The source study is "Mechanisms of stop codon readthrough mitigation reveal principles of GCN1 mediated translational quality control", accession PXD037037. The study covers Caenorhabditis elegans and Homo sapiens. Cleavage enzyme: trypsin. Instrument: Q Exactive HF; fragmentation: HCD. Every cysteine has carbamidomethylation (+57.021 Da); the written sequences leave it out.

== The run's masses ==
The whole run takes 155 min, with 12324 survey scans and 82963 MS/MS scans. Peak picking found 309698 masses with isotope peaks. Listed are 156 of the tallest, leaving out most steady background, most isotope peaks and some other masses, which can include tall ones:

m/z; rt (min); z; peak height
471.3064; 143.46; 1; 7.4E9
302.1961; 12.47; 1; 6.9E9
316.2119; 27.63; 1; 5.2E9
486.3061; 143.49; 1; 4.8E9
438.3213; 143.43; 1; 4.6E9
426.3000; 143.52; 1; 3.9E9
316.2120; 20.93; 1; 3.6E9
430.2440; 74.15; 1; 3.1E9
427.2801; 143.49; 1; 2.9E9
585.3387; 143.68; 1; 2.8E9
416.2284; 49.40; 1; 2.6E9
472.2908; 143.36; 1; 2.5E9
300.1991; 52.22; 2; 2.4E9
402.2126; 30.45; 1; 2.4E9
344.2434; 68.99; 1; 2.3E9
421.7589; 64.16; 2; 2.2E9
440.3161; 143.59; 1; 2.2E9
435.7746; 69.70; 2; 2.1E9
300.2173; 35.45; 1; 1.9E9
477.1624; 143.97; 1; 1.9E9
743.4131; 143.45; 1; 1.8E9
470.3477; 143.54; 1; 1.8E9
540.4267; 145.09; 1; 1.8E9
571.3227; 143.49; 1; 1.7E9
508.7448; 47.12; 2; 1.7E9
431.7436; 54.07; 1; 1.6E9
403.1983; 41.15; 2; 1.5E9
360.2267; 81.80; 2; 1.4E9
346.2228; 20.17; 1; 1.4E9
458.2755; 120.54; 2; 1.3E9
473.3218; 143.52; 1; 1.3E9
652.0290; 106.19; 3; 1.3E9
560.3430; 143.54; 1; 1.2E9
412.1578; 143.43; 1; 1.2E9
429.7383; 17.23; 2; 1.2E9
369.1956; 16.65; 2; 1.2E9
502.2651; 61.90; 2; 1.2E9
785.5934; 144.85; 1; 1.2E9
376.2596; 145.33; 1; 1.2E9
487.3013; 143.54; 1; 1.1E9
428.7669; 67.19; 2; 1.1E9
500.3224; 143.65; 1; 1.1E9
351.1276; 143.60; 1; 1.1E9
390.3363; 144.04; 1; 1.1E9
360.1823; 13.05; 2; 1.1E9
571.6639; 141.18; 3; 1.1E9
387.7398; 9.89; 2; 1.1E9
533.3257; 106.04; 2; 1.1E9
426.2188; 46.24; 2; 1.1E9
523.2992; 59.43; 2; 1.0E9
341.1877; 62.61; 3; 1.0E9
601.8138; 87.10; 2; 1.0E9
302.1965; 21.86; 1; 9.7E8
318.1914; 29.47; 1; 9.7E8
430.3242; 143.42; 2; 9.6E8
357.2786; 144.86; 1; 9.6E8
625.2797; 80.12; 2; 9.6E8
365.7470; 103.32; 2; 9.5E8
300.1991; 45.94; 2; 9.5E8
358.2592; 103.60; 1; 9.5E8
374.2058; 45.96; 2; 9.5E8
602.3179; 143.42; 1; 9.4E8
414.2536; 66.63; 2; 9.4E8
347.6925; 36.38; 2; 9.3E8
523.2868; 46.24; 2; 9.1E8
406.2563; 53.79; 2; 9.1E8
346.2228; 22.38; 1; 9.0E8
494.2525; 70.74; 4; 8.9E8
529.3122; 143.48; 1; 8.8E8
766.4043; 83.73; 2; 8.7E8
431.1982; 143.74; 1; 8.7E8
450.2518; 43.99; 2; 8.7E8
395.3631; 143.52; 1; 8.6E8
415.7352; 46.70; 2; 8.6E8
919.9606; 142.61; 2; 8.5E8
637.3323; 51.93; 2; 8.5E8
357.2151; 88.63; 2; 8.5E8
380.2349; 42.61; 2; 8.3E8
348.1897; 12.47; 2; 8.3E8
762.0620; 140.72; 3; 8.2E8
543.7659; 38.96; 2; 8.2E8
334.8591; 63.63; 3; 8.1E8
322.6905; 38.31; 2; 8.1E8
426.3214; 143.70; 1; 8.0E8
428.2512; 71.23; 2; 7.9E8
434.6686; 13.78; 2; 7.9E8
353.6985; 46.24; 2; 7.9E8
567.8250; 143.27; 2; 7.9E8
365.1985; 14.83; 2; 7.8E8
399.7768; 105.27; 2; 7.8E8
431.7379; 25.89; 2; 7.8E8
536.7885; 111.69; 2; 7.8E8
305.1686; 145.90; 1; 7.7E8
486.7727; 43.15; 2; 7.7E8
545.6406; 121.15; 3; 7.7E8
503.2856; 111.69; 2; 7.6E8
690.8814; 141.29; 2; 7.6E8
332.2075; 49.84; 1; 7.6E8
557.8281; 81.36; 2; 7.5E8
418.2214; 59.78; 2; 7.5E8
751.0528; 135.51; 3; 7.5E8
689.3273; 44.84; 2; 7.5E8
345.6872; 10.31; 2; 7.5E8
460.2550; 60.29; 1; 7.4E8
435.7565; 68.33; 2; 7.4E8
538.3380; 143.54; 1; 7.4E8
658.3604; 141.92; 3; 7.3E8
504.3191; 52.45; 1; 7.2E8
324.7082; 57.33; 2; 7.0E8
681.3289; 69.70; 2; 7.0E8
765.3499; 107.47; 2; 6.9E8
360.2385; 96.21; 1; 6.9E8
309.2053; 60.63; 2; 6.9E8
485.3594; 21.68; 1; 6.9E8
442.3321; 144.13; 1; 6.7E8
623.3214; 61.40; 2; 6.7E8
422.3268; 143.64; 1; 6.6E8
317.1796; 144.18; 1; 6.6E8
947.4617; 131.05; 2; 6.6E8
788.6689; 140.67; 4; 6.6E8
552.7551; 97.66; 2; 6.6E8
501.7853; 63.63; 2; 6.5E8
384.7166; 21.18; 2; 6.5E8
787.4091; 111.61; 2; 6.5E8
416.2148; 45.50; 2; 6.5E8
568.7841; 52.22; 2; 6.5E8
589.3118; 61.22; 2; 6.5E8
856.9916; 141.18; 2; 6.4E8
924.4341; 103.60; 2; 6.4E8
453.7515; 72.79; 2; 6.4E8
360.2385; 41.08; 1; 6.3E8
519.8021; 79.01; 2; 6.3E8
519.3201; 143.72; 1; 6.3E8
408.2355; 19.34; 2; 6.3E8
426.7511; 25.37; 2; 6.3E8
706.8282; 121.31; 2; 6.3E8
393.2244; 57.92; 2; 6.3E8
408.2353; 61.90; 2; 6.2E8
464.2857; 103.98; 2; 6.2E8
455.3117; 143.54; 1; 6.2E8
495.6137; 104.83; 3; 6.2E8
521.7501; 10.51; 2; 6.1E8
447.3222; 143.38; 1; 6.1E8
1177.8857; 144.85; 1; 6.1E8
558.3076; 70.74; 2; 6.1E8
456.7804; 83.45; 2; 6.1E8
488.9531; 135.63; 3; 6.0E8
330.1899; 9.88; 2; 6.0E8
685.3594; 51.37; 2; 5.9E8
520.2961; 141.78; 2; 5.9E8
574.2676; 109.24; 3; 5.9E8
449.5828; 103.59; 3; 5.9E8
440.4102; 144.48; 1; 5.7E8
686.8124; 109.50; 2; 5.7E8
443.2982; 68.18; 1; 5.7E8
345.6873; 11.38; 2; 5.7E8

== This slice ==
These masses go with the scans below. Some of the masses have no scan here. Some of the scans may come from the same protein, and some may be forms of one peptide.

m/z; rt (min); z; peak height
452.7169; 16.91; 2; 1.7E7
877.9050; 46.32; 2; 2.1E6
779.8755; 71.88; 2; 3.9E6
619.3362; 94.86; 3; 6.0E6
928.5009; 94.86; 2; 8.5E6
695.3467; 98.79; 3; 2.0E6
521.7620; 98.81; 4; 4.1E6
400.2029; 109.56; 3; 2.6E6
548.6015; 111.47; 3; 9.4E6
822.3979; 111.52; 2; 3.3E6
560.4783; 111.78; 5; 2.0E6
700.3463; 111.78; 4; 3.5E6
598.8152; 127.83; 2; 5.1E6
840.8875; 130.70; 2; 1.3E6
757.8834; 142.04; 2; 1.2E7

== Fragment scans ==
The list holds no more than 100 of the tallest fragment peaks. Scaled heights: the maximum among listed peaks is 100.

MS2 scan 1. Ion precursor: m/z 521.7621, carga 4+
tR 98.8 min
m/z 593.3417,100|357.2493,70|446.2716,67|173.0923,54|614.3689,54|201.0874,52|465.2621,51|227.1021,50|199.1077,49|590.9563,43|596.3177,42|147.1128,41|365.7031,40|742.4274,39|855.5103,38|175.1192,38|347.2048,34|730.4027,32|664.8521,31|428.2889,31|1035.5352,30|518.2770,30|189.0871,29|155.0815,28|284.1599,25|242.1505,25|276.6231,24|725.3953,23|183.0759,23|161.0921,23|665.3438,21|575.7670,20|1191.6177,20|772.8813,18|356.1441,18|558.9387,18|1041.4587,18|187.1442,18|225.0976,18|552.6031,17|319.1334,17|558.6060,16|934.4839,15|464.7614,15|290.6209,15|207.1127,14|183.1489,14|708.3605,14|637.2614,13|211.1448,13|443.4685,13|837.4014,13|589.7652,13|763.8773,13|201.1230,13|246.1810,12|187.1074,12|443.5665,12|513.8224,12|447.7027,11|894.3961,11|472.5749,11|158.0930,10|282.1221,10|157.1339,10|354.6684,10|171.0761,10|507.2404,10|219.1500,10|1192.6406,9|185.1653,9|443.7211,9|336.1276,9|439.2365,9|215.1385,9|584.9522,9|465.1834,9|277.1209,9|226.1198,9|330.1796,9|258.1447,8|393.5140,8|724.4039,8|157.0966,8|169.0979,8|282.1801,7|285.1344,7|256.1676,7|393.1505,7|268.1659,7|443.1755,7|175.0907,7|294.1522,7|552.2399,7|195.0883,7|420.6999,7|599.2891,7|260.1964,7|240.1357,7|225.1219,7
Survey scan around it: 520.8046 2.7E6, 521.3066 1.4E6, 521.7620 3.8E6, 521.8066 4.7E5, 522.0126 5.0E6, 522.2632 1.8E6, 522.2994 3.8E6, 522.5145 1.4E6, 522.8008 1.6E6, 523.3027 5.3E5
Peak annotations: y1 +R 175.1192 | y3 +TA 347.2048 | y4 +V 446.2716 | y5 +F 593.3417 | y6 +H 730.4027 | y6++ 365.7031 | y7++ +F 439.2365 | y8 +G 934.4839 | y9 +T 1035.5352 | y9++ 518.2770 | y11 +GV 1191.6177 | y11++ 596.3177 | y12++ +H 664.8521 | y12+++ 443.5665 | y13++ +S 708.3605 | y13+++ 472.5749 | y14++ +E 772.8813 | y15++ +E 837.4014 | y15+++ 558.6060 | y16+++ +P 590.9563 | y16++++ 443.4685 | b2 +EA 201.0874 | b11++ 575.7670 | y1-NH3 158.0930 | y3-NH3 330.1796 | y14-H2O++ 763.8773 | b2-H2O 183.0759 | a2 173.0923 | internal-GVT-H2O 240.1357 | internal-GVT 258.1447 | internal-SHG 282.1221 | internal-ALP 282.1801 | internal-PEE 356.1441 | internal-PEES 443.1755 | internal-PEESHG 637.2614 | y16++++ isotope 443.7211 | y15+++ isotope 558.9387
Peptide: EALPEESHGVTGFHFVTAR
Reliability: 0.99
Source protein: LysM domain-containing protein (lmd-1, A5JYU6)

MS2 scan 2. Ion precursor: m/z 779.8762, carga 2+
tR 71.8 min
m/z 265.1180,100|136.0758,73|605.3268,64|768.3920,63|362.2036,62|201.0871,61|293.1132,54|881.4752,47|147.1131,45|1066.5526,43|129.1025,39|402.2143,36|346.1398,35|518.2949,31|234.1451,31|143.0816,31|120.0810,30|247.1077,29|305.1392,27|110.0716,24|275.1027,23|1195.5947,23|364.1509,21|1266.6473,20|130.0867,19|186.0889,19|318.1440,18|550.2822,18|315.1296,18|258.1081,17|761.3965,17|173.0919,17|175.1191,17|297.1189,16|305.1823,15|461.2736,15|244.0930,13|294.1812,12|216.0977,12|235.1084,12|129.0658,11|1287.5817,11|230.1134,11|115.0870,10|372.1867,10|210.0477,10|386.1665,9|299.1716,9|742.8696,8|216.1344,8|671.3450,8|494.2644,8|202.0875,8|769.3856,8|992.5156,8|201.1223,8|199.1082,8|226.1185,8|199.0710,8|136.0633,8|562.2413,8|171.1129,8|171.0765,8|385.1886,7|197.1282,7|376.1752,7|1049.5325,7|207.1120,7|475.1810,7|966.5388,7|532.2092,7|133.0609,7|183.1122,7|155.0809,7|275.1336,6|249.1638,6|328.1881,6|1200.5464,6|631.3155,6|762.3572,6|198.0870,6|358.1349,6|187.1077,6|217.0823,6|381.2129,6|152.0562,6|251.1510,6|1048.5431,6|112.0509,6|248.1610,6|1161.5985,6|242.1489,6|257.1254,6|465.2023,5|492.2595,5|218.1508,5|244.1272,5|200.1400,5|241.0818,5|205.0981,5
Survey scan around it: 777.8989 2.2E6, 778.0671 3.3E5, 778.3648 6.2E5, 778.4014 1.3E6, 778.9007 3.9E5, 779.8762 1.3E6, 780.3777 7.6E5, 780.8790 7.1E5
Peak annotations: y1 +K 147.1131 | y2 +S 234.1451 | y3 +A 305.1823 | y4 +G 362.2036 | y5 +V 461.2736 | y6 +G 518.2949 | y7 +S 605.3268 | y8 +Y 768.3920 | y9 +L 881.4752 | y11 +GQ 1066.5526 | y12 +E 1195.5947 | b2 +EY 293.1132 | b3 +A 364.1509 | y1-H2O 129.1025 | y1-NH3 130.0867 | y2-H2O 216.1344 | y10-NH3 992.5156 | y11-H2O 1048.5431 | y11-NH3 1049.5325 | b2-H2O 275.1027 | b3-H2O 346.1398 | b4-H2O 475.1810 | b5-H2O 532.2092 | a2 265.1180 | internal-GA 129.0658 | internal-AE-CO 173.0919 | internal-GQ 186.0889 | internal-GAS-H2O 198.0870 | internal-AE 201.0871 | internal-YA-CO 207.1120 | internal-GAS 216.0977 | internal-SGV-H2O 226.1185 | internal-YA 235.1084 | internal-QL 242.1489 | internal-SGV 244.1272 | internal-AEG 258.1081 | internal-EGQ-H2O 297.1189 | internal-GQL 299.1716 | internal-EGQ 315.1296 | internal-AEGQ 386.1665 | Y immonium 136.0758
Peptide: EYAEGQLYSGVGASK
Reliability: 0.99
Source protein: Piwi domain-containing protein (ppw-1, Q86NJ8)

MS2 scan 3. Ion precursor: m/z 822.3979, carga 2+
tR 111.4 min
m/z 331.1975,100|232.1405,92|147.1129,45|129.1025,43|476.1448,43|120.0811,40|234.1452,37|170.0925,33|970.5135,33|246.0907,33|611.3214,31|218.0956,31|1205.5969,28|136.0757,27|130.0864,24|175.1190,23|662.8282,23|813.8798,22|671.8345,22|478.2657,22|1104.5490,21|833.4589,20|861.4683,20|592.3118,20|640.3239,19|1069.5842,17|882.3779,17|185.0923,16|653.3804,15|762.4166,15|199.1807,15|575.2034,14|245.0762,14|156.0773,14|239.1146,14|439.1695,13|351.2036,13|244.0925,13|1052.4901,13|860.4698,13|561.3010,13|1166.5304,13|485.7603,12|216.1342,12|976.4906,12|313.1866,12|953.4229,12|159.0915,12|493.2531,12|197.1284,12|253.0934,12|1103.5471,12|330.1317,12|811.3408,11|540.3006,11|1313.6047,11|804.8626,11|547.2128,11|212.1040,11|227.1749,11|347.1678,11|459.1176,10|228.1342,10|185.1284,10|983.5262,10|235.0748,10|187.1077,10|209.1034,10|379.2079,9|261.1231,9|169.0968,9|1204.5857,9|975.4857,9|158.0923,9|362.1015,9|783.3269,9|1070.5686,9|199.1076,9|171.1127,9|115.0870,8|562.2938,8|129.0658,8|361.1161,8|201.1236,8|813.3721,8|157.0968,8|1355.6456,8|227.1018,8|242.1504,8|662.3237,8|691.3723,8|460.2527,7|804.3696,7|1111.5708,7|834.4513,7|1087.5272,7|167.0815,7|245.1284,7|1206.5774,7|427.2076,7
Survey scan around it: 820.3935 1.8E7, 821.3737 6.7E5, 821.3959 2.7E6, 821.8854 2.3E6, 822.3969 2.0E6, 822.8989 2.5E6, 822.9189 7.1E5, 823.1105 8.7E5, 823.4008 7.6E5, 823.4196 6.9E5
Peak annotations: y1 +K 147.1129 | y2 +S 234.1452 | y3 +P 331.1975 | y4 +F 478.2657 | y5 +N 592.3118 | y6 +V 691.3723 | y7 +A 762.4166 | y8 +A 833.4589 | y9 +H 970.5135 | y9++ 485.7603 | y10 +V 1069.5842 | b2 +NM 246.0907 | b3 +D 361.1161 | b4 +D 476.1448 | b7 +VVH 811.3408 | b8 +A 882.3779 | b9 +A 953.4229 | b10 +V 1052.4901 | b11 +N 1166.5304 | b12 +F 1313.6047 | y1-H2O 129.1025 | y1-NH3 130.0864 | y2-H2O 216.1342 | y3-H2O 313.1866 | y4-H2O 460.2527 | b4-NH3 459.1176 | a2 218.0956 | parent-NH3++ 813.8798 | internal-PS-CO 157.0968 | internal-PS-H2O 167.0815 | internal-AV 171.1127 | internal-PS 185.0923 | internal-HA 209.1034 | internal-AAV 242.1504 | internal-FP 245.1284 | internal-DDV 330.1317 | internal-MDD 362.1015 | internal-VHAA 379.2079 | F immonium 120.0811
Peptide: NMDDVVHAAVNFPSK
Reliability: 0.99
Source protein: GTP-binding protein cgp-1 (cgp-1, Q18905)

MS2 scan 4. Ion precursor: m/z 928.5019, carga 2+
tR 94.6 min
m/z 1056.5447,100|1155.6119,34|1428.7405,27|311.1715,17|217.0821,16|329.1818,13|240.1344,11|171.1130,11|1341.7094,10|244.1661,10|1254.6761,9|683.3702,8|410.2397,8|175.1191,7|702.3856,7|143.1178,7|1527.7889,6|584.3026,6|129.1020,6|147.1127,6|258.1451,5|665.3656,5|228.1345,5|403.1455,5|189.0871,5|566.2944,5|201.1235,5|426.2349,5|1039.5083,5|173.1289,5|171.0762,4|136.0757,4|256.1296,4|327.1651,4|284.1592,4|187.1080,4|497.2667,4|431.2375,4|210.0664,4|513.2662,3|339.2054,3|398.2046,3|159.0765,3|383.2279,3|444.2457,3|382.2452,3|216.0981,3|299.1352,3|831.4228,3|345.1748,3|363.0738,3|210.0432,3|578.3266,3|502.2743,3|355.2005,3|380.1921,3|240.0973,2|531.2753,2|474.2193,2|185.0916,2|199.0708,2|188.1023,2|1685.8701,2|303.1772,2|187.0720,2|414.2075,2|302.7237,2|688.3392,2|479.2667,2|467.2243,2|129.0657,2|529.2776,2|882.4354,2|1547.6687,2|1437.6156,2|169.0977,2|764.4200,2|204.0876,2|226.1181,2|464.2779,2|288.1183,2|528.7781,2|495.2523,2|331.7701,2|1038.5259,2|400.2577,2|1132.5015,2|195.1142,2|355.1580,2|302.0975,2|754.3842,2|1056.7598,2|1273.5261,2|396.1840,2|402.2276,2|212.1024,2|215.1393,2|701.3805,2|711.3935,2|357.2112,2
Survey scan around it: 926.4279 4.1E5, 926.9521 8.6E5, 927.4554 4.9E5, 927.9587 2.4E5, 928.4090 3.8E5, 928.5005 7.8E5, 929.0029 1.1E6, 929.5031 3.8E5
Peak annotations: y1 +R 175.1191 | y2 +Q 303.1772 | y3 +Q 431.2375 | y4 +A 502.2743 | y6 +SL 702.3856 | y7 +E 831.4228 | y9 +PQ 1056.5447 | y9++ 528.7781 | y10 +V 1155.6119 | y11 +V 1254.6761 | y12 +S 1341.7094 | y13 +S 1428.7405 | y14 +V 1527.7889 | y14++ 764.4200 | y16 +GT 1685.8701 | b2 +AV 171.1130 | b3 +G 228.1345 | b4 +T 329.1818 | b8 701.3805 | y3-NH3 414.2075 | y9-H2O 1038.5259 | y9-NH3 1039.5083 | b4-H2O 311.1715 | b5-H2O 410.2397 | b6-H2O 497.2667 | b7-H2O 584.3026 | b8-H2O 683.3702 | a2 143.1178 | internal-GT 159.0765 | internal-VS-H2O 169.0977 | internal-TV-CO 173.1289 | internal-VS 187.1080 | internal-ES-CO 189.0871 | internal-ES-H2O 199.0708 | internal-TV 201.1235 | internal-ES 217.0821 | internal-PQ 226.1181 | internal-VGT-H2O 240.1344 | internal-VGT 258.1451 | internal-GTVS 345.1748 | internal-PQE 355.1580 | internal-VGTV 357.2112 | internal-SVVP 383.2279 | y9++ isotope 529.2776
Peptide: AVGTVSSVVPQESLAQQR
Reliability: 0.99
Source protein: GTP-binding protein cgp-1 (cgp-1, Q18905)

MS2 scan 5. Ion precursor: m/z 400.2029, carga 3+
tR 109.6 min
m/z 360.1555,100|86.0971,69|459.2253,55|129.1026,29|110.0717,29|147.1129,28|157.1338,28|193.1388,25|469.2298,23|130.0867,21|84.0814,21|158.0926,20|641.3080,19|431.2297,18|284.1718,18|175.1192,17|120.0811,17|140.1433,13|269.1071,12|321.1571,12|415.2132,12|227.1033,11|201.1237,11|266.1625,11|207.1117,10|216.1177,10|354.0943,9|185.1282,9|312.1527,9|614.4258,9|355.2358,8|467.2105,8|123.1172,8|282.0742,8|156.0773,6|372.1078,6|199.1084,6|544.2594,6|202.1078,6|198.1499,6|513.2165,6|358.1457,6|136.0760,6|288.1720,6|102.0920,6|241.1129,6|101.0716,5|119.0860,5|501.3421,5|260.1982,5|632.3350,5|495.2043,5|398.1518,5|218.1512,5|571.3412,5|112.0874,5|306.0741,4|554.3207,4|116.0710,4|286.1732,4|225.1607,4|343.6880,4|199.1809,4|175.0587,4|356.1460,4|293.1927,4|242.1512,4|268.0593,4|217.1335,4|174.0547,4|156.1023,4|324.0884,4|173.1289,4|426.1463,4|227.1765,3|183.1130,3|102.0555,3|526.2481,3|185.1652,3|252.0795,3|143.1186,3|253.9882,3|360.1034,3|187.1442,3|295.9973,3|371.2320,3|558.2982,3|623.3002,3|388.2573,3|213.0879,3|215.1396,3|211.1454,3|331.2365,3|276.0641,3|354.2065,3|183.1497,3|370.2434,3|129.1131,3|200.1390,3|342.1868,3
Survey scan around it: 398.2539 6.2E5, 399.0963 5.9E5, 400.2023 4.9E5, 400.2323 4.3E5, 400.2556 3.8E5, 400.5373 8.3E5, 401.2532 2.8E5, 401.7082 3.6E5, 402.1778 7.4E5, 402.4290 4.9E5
Peak annotations: no ion series assigned
Peptide: no peptide assigned

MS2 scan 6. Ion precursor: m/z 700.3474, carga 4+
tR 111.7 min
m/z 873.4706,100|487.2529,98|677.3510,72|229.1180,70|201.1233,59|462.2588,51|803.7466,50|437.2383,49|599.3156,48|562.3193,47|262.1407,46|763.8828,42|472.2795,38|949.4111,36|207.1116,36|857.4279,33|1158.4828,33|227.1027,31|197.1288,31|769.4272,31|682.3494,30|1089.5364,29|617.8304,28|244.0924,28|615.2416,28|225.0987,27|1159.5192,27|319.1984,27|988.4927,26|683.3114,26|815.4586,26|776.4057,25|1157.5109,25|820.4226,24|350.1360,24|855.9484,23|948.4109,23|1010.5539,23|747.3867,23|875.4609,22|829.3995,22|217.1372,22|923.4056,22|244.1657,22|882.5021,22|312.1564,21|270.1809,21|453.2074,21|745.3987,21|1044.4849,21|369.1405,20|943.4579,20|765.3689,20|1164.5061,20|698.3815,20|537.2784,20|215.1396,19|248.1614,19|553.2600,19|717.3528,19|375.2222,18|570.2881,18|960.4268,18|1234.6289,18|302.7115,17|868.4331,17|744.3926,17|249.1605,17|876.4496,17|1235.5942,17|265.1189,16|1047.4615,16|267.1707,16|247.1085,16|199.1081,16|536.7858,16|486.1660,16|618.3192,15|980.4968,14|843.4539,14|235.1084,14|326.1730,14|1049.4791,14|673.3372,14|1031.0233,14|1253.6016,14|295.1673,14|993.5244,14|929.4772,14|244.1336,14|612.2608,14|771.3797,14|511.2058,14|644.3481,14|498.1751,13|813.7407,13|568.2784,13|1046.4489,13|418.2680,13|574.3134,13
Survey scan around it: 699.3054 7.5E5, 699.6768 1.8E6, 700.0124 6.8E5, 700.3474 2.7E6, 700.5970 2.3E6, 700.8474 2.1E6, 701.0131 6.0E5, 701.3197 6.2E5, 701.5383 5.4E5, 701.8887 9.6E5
Peak annotations: y2 +DK 262.1407 | y3 +I 375.2222 | y4 +S 462.2588 | y5 +H 599.3156 | y6 +V 698.3815 | y7 +A 769.4272 | y8 +I 882.5021 | y9 +Q 1010.5539 | y10++ +H 574.3134 | y11++ +S 617.8304 | y12++ +E 682.3494 | y13++ +Y 763.8828 | y14++ +L 820.4226 | y15++ +A 855.9484 | y16++ +F 929.4772 | y22+++ 813.7407 | y23+++ +M 857.4279 | b2 +LD 229.1180 | b11 1159.5192 | y2-H2O 244.1336 | y9-NH3 993.5244 | y12-H2O++ 673.3372 | b9-H2O 923.4056 | a2 201.1233 | internal-HSID 453.2074
Peptide: LDMGGHQTTFALYESHQIAVHSIDK
Reliability: 0.99
Source protein: Late endosomal/lysosomal adaptor and MAPK and MTOR activator 5 (lmtr-3, Q8WQG5)

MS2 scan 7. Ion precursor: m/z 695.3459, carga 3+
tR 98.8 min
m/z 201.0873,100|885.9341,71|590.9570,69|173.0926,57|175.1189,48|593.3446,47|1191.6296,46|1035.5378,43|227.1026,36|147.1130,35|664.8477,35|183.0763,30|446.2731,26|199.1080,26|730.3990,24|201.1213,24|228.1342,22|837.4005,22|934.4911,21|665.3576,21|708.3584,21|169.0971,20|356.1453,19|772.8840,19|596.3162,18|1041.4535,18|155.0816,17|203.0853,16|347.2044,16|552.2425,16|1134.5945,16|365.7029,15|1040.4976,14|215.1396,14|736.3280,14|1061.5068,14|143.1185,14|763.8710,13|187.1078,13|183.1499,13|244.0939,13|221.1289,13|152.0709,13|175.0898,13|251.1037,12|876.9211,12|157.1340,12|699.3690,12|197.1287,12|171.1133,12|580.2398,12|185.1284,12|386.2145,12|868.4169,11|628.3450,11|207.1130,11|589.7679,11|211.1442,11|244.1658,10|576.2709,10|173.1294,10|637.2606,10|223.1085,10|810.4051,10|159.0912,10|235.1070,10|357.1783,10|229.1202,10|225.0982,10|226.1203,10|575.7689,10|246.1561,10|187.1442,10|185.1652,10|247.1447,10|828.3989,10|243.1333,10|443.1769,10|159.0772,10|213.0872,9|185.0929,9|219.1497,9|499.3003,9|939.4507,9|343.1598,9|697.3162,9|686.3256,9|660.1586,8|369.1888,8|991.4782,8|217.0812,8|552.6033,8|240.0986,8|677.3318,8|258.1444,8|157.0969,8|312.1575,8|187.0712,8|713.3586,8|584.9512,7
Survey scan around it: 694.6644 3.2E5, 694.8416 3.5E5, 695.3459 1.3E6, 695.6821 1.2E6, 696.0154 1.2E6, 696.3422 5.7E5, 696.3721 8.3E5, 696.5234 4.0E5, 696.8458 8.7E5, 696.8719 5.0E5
Same neutral mass as scan 1, in a different charge state and at about the same time. Shared peaks include scan 1's y9, y11, y11++, y12++, y13++, y14++, y15++ and y16+++.
Peak annotations: y1 +R 175.1189 | y2 +A 246.1561 | y3 +T 347.2044 | y4 +V 446.2731 | y5 +F 593.3446 | y6 +H 730.3990 | y6++ 365.7029 | y8 +GF 934.4911 | y9 +T 1035.5378 | y10 +V 1134.5945 | y11 +G 1191.6296 | y11++ 596.3162 | y12++ +H 664.8477 | y13++ +S 708.3584 | y14++ +E 772.8840 | y15++ +E 837.4005 | y16++ +P 885.9341 | y16+++ 590.9570 | b2 +EA 201.0873 | b11++ 575.7689 | y14-H2O++ 763.8710 | y15-H2O++ 828.3989 | y16-H2O++ 876.9211 | b2-H2O 183.0763 | a2 173.0926 | internal-GV 157.0969 | internal-AL-CO 157.1340 | internal-TG 159.0772 | internal-VT-CO 173.1294 | internal-LP-CO 183.1499 | internal-AL 185.1284 | internal-PE-CO 199.1080 | internal-VT 201.1213 | internal-LP 211.1442 | internal-ES 217.0812 | internal-FV-CO 219.1497 | internal-SH 225.0982 | internal-PE 227.1026 | internal-FV 247.1447 | internal-GVT 258.1444 | internal-PEE 356.1453 | internal-PEES 443.1769 | internal-PEESH 580.2398 | internal-PEESHG 637.2606 | b11++ isotope 576.2709
Peptide: EALPEESHGVTGFHFVTAR
Reliability: 0.99
Source protein: LysM domain-containing protein (lmd-1, A5JYU6)

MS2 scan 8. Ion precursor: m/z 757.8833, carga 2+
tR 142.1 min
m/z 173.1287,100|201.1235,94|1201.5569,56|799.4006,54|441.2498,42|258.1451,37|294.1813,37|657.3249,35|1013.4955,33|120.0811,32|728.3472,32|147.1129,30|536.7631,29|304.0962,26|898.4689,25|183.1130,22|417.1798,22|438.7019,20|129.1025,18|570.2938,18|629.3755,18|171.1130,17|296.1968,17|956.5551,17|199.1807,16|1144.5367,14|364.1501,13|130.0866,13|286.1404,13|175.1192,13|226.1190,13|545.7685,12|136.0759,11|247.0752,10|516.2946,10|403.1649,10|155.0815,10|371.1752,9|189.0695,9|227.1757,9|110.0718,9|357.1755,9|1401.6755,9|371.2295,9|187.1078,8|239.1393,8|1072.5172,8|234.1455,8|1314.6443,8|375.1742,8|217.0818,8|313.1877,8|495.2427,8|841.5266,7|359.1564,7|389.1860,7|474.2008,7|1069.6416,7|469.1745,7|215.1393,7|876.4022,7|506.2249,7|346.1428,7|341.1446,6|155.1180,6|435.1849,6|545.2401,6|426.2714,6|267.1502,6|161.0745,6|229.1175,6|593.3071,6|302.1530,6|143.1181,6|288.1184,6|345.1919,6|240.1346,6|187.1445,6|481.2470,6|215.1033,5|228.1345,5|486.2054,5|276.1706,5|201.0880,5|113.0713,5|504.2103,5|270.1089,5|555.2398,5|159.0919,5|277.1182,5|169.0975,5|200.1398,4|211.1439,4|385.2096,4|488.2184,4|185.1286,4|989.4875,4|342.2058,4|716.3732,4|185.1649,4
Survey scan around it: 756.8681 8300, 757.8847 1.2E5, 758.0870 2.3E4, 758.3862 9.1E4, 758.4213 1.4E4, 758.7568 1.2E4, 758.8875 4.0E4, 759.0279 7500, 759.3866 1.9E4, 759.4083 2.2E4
Peak annotations: y1 +K 147.1129 | y2 +F 294.1813 | y3 +F 441.2498 | y4 +E 570.2938 | y5 +S 657.3249 | y7 +AA 799.4006 | y8 +V 898.4689 | y9 +D 1013.4955 | y10 +M 1144.5367 | y11 +G 1201.5569 | y12 +I 1314.6443 | y13 +S 1401.6755 | b2 +IS 201.1235 | b4 +IG 371.2295 | y1-H2O 129.1025 | y1-NH3 130.0866 | y2-H2O 276.1706 | b2-H2O 183.1130 | b3-H2O 296.1968 | a2 173.1287 | internal-IG-CO 143.1181 | internal-GM-CO 161.0745 | internal-IG 171.1130 | internal-DV-CO 187.1078 | internal-GM 189.0695 | internal-DV 215.1033 | internal-SE 217.0818 | internal-SIG-H2O 240.1346 | internal-MD 247.0752 | internal-SIG 258.1451 | internal-ASE-H2O 270.1089 | internal-EF 277.1182 | internal-DVA 286.1404 | internal-ASE 288.1184 | internal-IGM 302.1530 | internal-GMD 304.0962 | internal-MDV 346.1428 | internal-DVAA 357.1755 | internal-AASE 359.1564 | internal-SEF 364.1501 | internal-SIGM 389.1860 | internal-GMDV 403.1649 | internal-IGMD 417.1798 | internal-ASEF 435.1849 | F immonium 120.0811
Peptide: ISIGMDVAASEFFK
Reliability: 0.99
Source protein: Enolase (enol-1, Q27527)

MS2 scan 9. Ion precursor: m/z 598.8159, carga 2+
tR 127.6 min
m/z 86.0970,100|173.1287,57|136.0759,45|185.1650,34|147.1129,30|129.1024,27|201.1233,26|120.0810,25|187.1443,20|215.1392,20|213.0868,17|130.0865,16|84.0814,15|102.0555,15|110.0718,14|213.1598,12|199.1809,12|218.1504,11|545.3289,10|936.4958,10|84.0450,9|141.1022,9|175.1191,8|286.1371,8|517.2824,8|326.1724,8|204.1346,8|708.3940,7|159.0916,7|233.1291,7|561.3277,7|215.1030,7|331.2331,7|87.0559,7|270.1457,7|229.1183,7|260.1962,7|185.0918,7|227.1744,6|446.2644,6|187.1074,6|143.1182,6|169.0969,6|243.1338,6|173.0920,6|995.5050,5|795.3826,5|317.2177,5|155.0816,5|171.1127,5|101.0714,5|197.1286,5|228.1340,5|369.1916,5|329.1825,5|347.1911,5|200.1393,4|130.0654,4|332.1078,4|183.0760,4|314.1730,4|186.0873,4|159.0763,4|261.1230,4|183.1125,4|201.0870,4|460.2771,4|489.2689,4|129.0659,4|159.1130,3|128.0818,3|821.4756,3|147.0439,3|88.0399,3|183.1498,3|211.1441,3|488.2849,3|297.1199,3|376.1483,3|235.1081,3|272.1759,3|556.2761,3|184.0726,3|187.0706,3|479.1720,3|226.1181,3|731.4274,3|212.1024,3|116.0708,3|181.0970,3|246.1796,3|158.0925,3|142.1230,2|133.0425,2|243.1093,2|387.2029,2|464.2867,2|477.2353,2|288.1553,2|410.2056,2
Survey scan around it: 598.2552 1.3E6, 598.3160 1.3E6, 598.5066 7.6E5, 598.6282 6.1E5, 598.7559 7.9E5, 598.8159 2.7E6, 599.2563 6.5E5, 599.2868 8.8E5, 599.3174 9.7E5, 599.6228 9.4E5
Peak annotations: y1 +K 147.1129 | y2 +A 218.1504 | y3 +E 347.1911 | y4 +I 460.2771 | y5 +T 561.3277 | y6 +F 708.3940 | y7 +L 821.4756 | y8 +D 936.4958 | y9++ +P 517.2824 | b2 +YP 261.1230 | b3 +D 376.1483 | y1-H2O 129.1024 | y1-NH3 130.0865 | y2-H2O 200.1393 | y2-NH3 201.1233 | y3-H2O 329.1825 | b2-H2O 243.1093 | a2 233.1291 | internal-IEA 314.1730 | internal-PDL 326.1724 | internal-DLFT 477.2353 | E-H2O immonium 84.0450 | K-NH3 immonium 84.0814 | L/I immonium 86.0970 | D immonium 88.0399 | E immonium 102.0555 | F immonium 120.0810 | Y immonium 136.0759
Peptide: YPDLFTIEAK
Reliability: 0.99
Source protein: Piwi domain-containing protein (ppw-1, Q86NJ8)

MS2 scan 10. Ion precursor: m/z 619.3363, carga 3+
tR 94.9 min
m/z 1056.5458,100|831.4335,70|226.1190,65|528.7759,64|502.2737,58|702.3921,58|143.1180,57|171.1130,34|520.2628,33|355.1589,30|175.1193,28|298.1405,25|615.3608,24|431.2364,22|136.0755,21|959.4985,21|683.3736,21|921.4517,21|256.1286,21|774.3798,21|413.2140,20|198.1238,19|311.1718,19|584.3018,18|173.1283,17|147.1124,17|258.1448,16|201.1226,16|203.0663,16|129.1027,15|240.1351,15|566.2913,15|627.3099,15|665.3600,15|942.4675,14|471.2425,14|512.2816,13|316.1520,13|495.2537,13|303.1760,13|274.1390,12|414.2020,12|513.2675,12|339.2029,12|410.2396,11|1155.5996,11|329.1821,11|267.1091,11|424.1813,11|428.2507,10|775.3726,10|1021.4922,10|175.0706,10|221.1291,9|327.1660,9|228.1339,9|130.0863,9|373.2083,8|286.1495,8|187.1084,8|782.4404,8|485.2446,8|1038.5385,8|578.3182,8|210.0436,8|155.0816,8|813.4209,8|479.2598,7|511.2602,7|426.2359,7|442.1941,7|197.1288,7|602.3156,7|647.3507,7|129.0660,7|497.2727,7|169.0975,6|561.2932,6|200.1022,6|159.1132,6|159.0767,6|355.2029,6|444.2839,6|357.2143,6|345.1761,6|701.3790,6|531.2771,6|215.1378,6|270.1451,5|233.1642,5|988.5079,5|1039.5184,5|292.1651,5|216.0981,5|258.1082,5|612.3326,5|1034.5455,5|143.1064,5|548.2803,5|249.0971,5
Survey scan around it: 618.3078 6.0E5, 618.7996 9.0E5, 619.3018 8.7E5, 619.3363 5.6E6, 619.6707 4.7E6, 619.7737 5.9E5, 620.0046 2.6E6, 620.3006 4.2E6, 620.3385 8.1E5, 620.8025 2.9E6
Same neutral mass as scan 4, in a different charge state and at about the same time. Recurring here: that scan's y1, y2, y3, y4, y6, y7, y9 and y9++.
Peak annotations: y1 +R 175.1193 | y2 +Q 303.1760 | y3 +Q 431.2364 | y4 +A 502.2737 | y5 +L 615.3608 | y6 +S 702.3921 | y7 +E 831.4335 | y8 +Q 959.4985 | y9 +P 1056.5458 | y9++ 528.7759 | b2 +AV 171.1130 | b3 +G 228.1339 | b4 +T 329.1821 | b5 +V 428.2507 | b7 +SS 602.3156 | b8 +V 701.3790 | y2-NH3 286.1495 | y4-NH3 485.2446 | y7-H2O 813.4209 | y8-NH3 942.4675 | y8-H2O++ 471.2425 | y9-H2O 1038.5385 | y9-NH3 1039.5184 | y9-NH3++ 520.2628 | b4-H2O 311.1718 | b5-H2O 410.2396 | b6-H2O 497.2727 | b7-H2O 584.3018 | b8-H2O 683.3736 | b9-H2O 782.4404 | a2 143.1180 | internal-GT 159.0767 | internal-VS-CO 159.1132 | internal-VS-H2O 169.0975 | internal-TV-CO 173.1283 | internal-SS 175.0706 | internal-VS 187.1084 | internal-VP 197.1288 | internal-PQ-CO 198.1238 | internal-AQ 200.1022 | internal-TV 201.1226 | internal-PQ 226.1190 | internal-VGT-H2O 240.1351 | internal-VSS-H2O 256.1286 | internal-QE 258.1082 | internal-VGT 258.1448 | internal-VSS 274.1390 | internal-GTVS 345.1761 | internal-PQE 355.1589 | internal-VGTV 357.2143 | internal-VSSV 373.2083 | internal-PQES 442.1941
Peptide: AVGTVSSVVPQESLAQQR
Reliability: 0.99
Source protein: GTP-binding protein cgp-1 (cgp-1, Q18905)

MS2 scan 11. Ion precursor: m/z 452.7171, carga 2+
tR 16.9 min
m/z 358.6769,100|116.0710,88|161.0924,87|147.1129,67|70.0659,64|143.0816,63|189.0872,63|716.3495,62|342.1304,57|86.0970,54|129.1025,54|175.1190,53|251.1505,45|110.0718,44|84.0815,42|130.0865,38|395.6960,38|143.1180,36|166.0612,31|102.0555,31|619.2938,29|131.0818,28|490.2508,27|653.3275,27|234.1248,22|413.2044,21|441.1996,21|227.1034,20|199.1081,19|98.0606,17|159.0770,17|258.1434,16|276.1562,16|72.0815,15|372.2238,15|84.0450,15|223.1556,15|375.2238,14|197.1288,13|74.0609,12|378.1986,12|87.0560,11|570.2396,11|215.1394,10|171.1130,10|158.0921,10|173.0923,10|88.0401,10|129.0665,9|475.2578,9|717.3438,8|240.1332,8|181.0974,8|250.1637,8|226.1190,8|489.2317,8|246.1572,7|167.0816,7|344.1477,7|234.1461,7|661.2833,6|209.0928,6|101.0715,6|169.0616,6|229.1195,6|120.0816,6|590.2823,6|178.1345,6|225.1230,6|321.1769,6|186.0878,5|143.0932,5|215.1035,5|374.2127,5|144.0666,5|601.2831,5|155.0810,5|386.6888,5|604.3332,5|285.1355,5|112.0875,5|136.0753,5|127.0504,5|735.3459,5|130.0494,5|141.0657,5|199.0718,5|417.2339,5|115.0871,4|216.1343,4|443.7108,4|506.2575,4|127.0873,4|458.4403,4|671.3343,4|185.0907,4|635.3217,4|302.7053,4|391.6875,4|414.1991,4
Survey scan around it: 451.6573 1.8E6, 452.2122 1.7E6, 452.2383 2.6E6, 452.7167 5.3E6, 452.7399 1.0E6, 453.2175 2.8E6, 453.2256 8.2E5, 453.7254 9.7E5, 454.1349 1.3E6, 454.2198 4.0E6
Peak annotations: y1 +K 147.1129 | y2 +E 276.1562 | y3 +V 375.2238 | y4 +D 490.2508 | y5 +E 619.2938 | y6 +P 716.3495 | y6++ 358.6769 | b2 +ST 189.0872 | y1-H2O 129.1025 | y1-NH3 130.0865 | y5-H2O 601.2831 | a2 161.0924 | a3 258.1434 | parent-H2O++ 443.7108 | internal-PED 342.1304 | internal-EDV 344.1477 | internal-PEDV 441.1996 | internal-PEDVE 570.2396 | P immonium 70.0659 | V immonium 72.0815 | T immonium 74.0609 | E-H2O immonium 84.0450 | K-NH3 immonium 84.0815 | D immonium 88.0401 | E immonium 102.0555
Peptide: STPEDVEK
Reliability: 0.99
Source protein: GTP-binding protein cgp-1 (cgp-1, Q18905)

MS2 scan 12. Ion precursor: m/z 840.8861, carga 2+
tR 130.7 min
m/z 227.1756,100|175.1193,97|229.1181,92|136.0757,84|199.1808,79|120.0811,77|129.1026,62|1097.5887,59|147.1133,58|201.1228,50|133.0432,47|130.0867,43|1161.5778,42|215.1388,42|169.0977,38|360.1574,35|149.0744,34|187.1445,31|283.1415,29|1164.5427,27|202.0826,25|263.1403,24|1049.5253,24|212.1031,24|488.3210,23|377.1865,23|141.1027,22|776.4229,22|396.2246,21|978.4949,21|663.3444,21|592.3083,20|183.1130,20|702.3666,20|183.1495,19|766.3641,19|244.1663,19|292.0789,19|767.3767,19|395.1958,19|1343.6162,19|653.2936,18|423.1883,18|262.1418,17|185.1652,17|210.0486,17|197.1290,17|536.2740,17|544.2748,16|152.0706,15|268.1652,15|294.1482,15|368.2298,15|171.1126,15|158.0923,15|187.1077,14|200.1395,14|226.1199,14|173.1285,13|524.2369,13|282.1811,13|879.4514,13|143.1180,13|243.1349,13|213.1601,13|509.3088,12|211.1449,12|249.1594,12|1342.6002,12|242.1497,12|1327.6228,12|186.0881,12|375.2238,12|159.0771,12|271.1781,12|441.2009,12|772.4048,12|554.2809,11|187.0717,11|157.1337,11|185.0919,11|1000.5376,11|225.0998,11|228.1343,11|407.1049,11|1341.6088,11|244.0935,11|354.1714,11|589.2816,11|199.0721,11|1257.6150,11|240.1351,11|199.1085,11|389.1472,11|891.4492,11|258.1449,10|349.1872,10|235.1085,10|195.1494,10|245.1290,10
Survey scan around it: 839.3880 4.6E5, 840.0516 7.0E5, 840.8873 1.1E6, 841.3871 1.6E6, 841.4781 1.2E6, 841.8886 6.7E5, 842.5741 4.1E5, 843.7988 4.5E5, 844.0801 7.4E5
Peak annotations: y1 +K 147.1133 | y2 +M(+15.99) 294.1482 | y3 +T 395.1958 | y4 +E 524.2369 | y6 +LE 766.3641 | y7 +I 879.4514 | y10 +PAN 1161.5778 | b2 +ID 229.1181 | b3 +M 360.1574 | y1-H2O 129.1026 | y1-NH3 130.0867 | y3-H2O 377.1865 | y5-CH4SO 589.2816 | y6-CH4SO 702.3666 | y10-CH4SO 1097.5887 | y11-CH4SO 1257.6150 | a2 201.1228 | C(cam) immonium 133.0432
Peptide: IDMCPANILEETM(+15.99)K
Reliability: 0.99
Source protein: GTP-binding protein cgp-1 (cgp-1, Q18905)

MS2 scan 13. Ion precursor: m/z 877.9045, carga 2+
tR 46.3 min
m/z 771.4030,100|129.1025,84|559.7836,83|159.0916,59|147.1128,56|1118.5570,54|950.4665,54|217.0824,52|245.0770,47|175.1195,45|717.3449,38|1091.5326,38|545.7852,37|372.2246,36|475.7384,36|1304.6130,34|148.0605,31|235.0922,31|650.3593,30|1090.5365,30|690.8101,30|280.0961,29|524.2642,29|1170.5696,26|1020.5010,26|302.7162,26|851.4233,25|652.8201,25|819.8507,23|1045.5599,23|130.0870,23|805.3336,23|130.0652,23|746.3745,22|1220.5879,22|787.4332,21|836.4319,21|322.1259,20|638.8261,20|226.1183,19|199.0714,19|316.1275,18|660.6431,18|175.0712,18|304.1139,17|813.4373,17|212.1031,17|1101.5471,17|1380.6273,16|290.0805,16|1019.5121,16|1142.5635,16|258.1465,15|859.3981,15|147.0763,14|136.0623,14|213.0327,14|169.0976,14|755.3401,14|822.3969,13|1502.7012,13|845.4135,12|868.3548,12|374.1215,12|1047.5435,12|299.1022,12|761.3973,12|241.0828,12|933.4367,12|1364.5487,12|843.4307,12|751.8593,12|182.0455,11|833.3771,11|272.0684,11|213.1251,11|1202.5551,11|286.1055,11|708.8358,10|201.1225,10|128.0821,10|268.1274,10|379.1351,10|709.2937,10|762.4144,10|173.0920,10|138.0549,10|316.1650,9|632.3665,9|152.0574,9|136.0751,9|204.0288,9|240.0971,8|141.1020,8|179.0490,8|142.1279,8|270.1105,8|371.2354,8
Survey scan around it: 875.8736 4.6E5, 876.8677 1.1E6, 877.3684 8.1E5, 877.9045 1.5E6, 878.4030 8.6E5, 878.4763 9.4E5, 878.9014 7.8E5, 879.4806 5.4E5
Peak annotations: y1 +E 148.0605 | y2 +S 235.0922 | y3 +S 322.1259 | y7 805.3336 | b7 836.4319 | b8 +N 950.4665 | b8++ 475.7384 | b9++ +P 524.2642 | b10 +A 1118.5570 | b10++ 559.7836 | b11++ +W 652.8201 | b12++ +E 717.3449 | y2-H2O 217.0824 | y3-H2O 304.1139 | b8-NH3 933.4367 | b10-NH3 1101.5471 | b12-NH3++ 708.8358 | b13-H2O 1502.7012 | b13-H2O++ 751.8593 | W immonium 159.0916
Peptide: KIEAQHENPAWESSE
Reliability: 0.99
Source protein: TetraSPanin family (tsp-2, Q95QY8)

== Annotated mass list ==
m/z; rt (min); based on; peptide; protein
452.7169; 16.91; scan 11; STPEDVEK; cgp-1
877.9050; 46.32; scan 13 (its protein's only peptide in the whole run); KIEAQHENPAWESSE; tsp-2 (rests on one peptide)
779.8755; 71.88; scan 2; EYAEGQLYSGVGASK; ppw-1
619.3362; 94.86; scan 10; AVGTVSSVVPQESLAQQR; cgp-1
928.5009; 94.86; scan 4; AVGTVSSVVPQESLAQQR; cgp-1
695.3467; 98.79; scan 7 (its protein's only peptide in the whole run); EALPEESHGVTGFHFVTAR; lmd-1 (rests on one peptide)
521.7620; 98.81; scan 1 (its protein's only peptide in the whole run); EALPEESHGVTGFHFVTAR; lmd-1 (rests on one peptide)
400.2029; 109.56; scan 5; unlabelled; -
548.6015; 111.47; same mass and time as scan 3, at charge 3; NMDDVVHAAVNFPSK; cgp-1
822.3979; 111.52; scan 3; NMDDVVHAAVNFPSK; cgp-1
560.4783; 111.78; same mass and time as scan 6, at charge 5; LDMGGHQTTFALYESHQIAVHSIDK; lmtr-3
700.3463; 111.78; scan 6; LDMGGHQTTFALYESHQIAVHSIDK; lmtr-3
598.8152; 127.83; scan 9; YPDLFTIEAK; ppw-1
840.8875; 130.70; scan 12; IDMCPANILEETM(+15.99)K; cgp-1
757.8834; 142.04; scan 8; ISIGMDVAASEFFK; enol-1

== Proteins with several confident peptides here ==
- Scans 2 and 9: 2 peptides of Piwi domain-containing protein (ppw-1, Q86NJ8). These scans cover residues 227-241 and 364-373 of its 887 residues.
- Scans 3, 4, 10, 11 and 12: 4 peptides of GTP-binding protein cgp-1 (cgp-1, Q18905). These scans cover residues 43-50, 290-303, 321-335 and 544-561 of its 613 residues.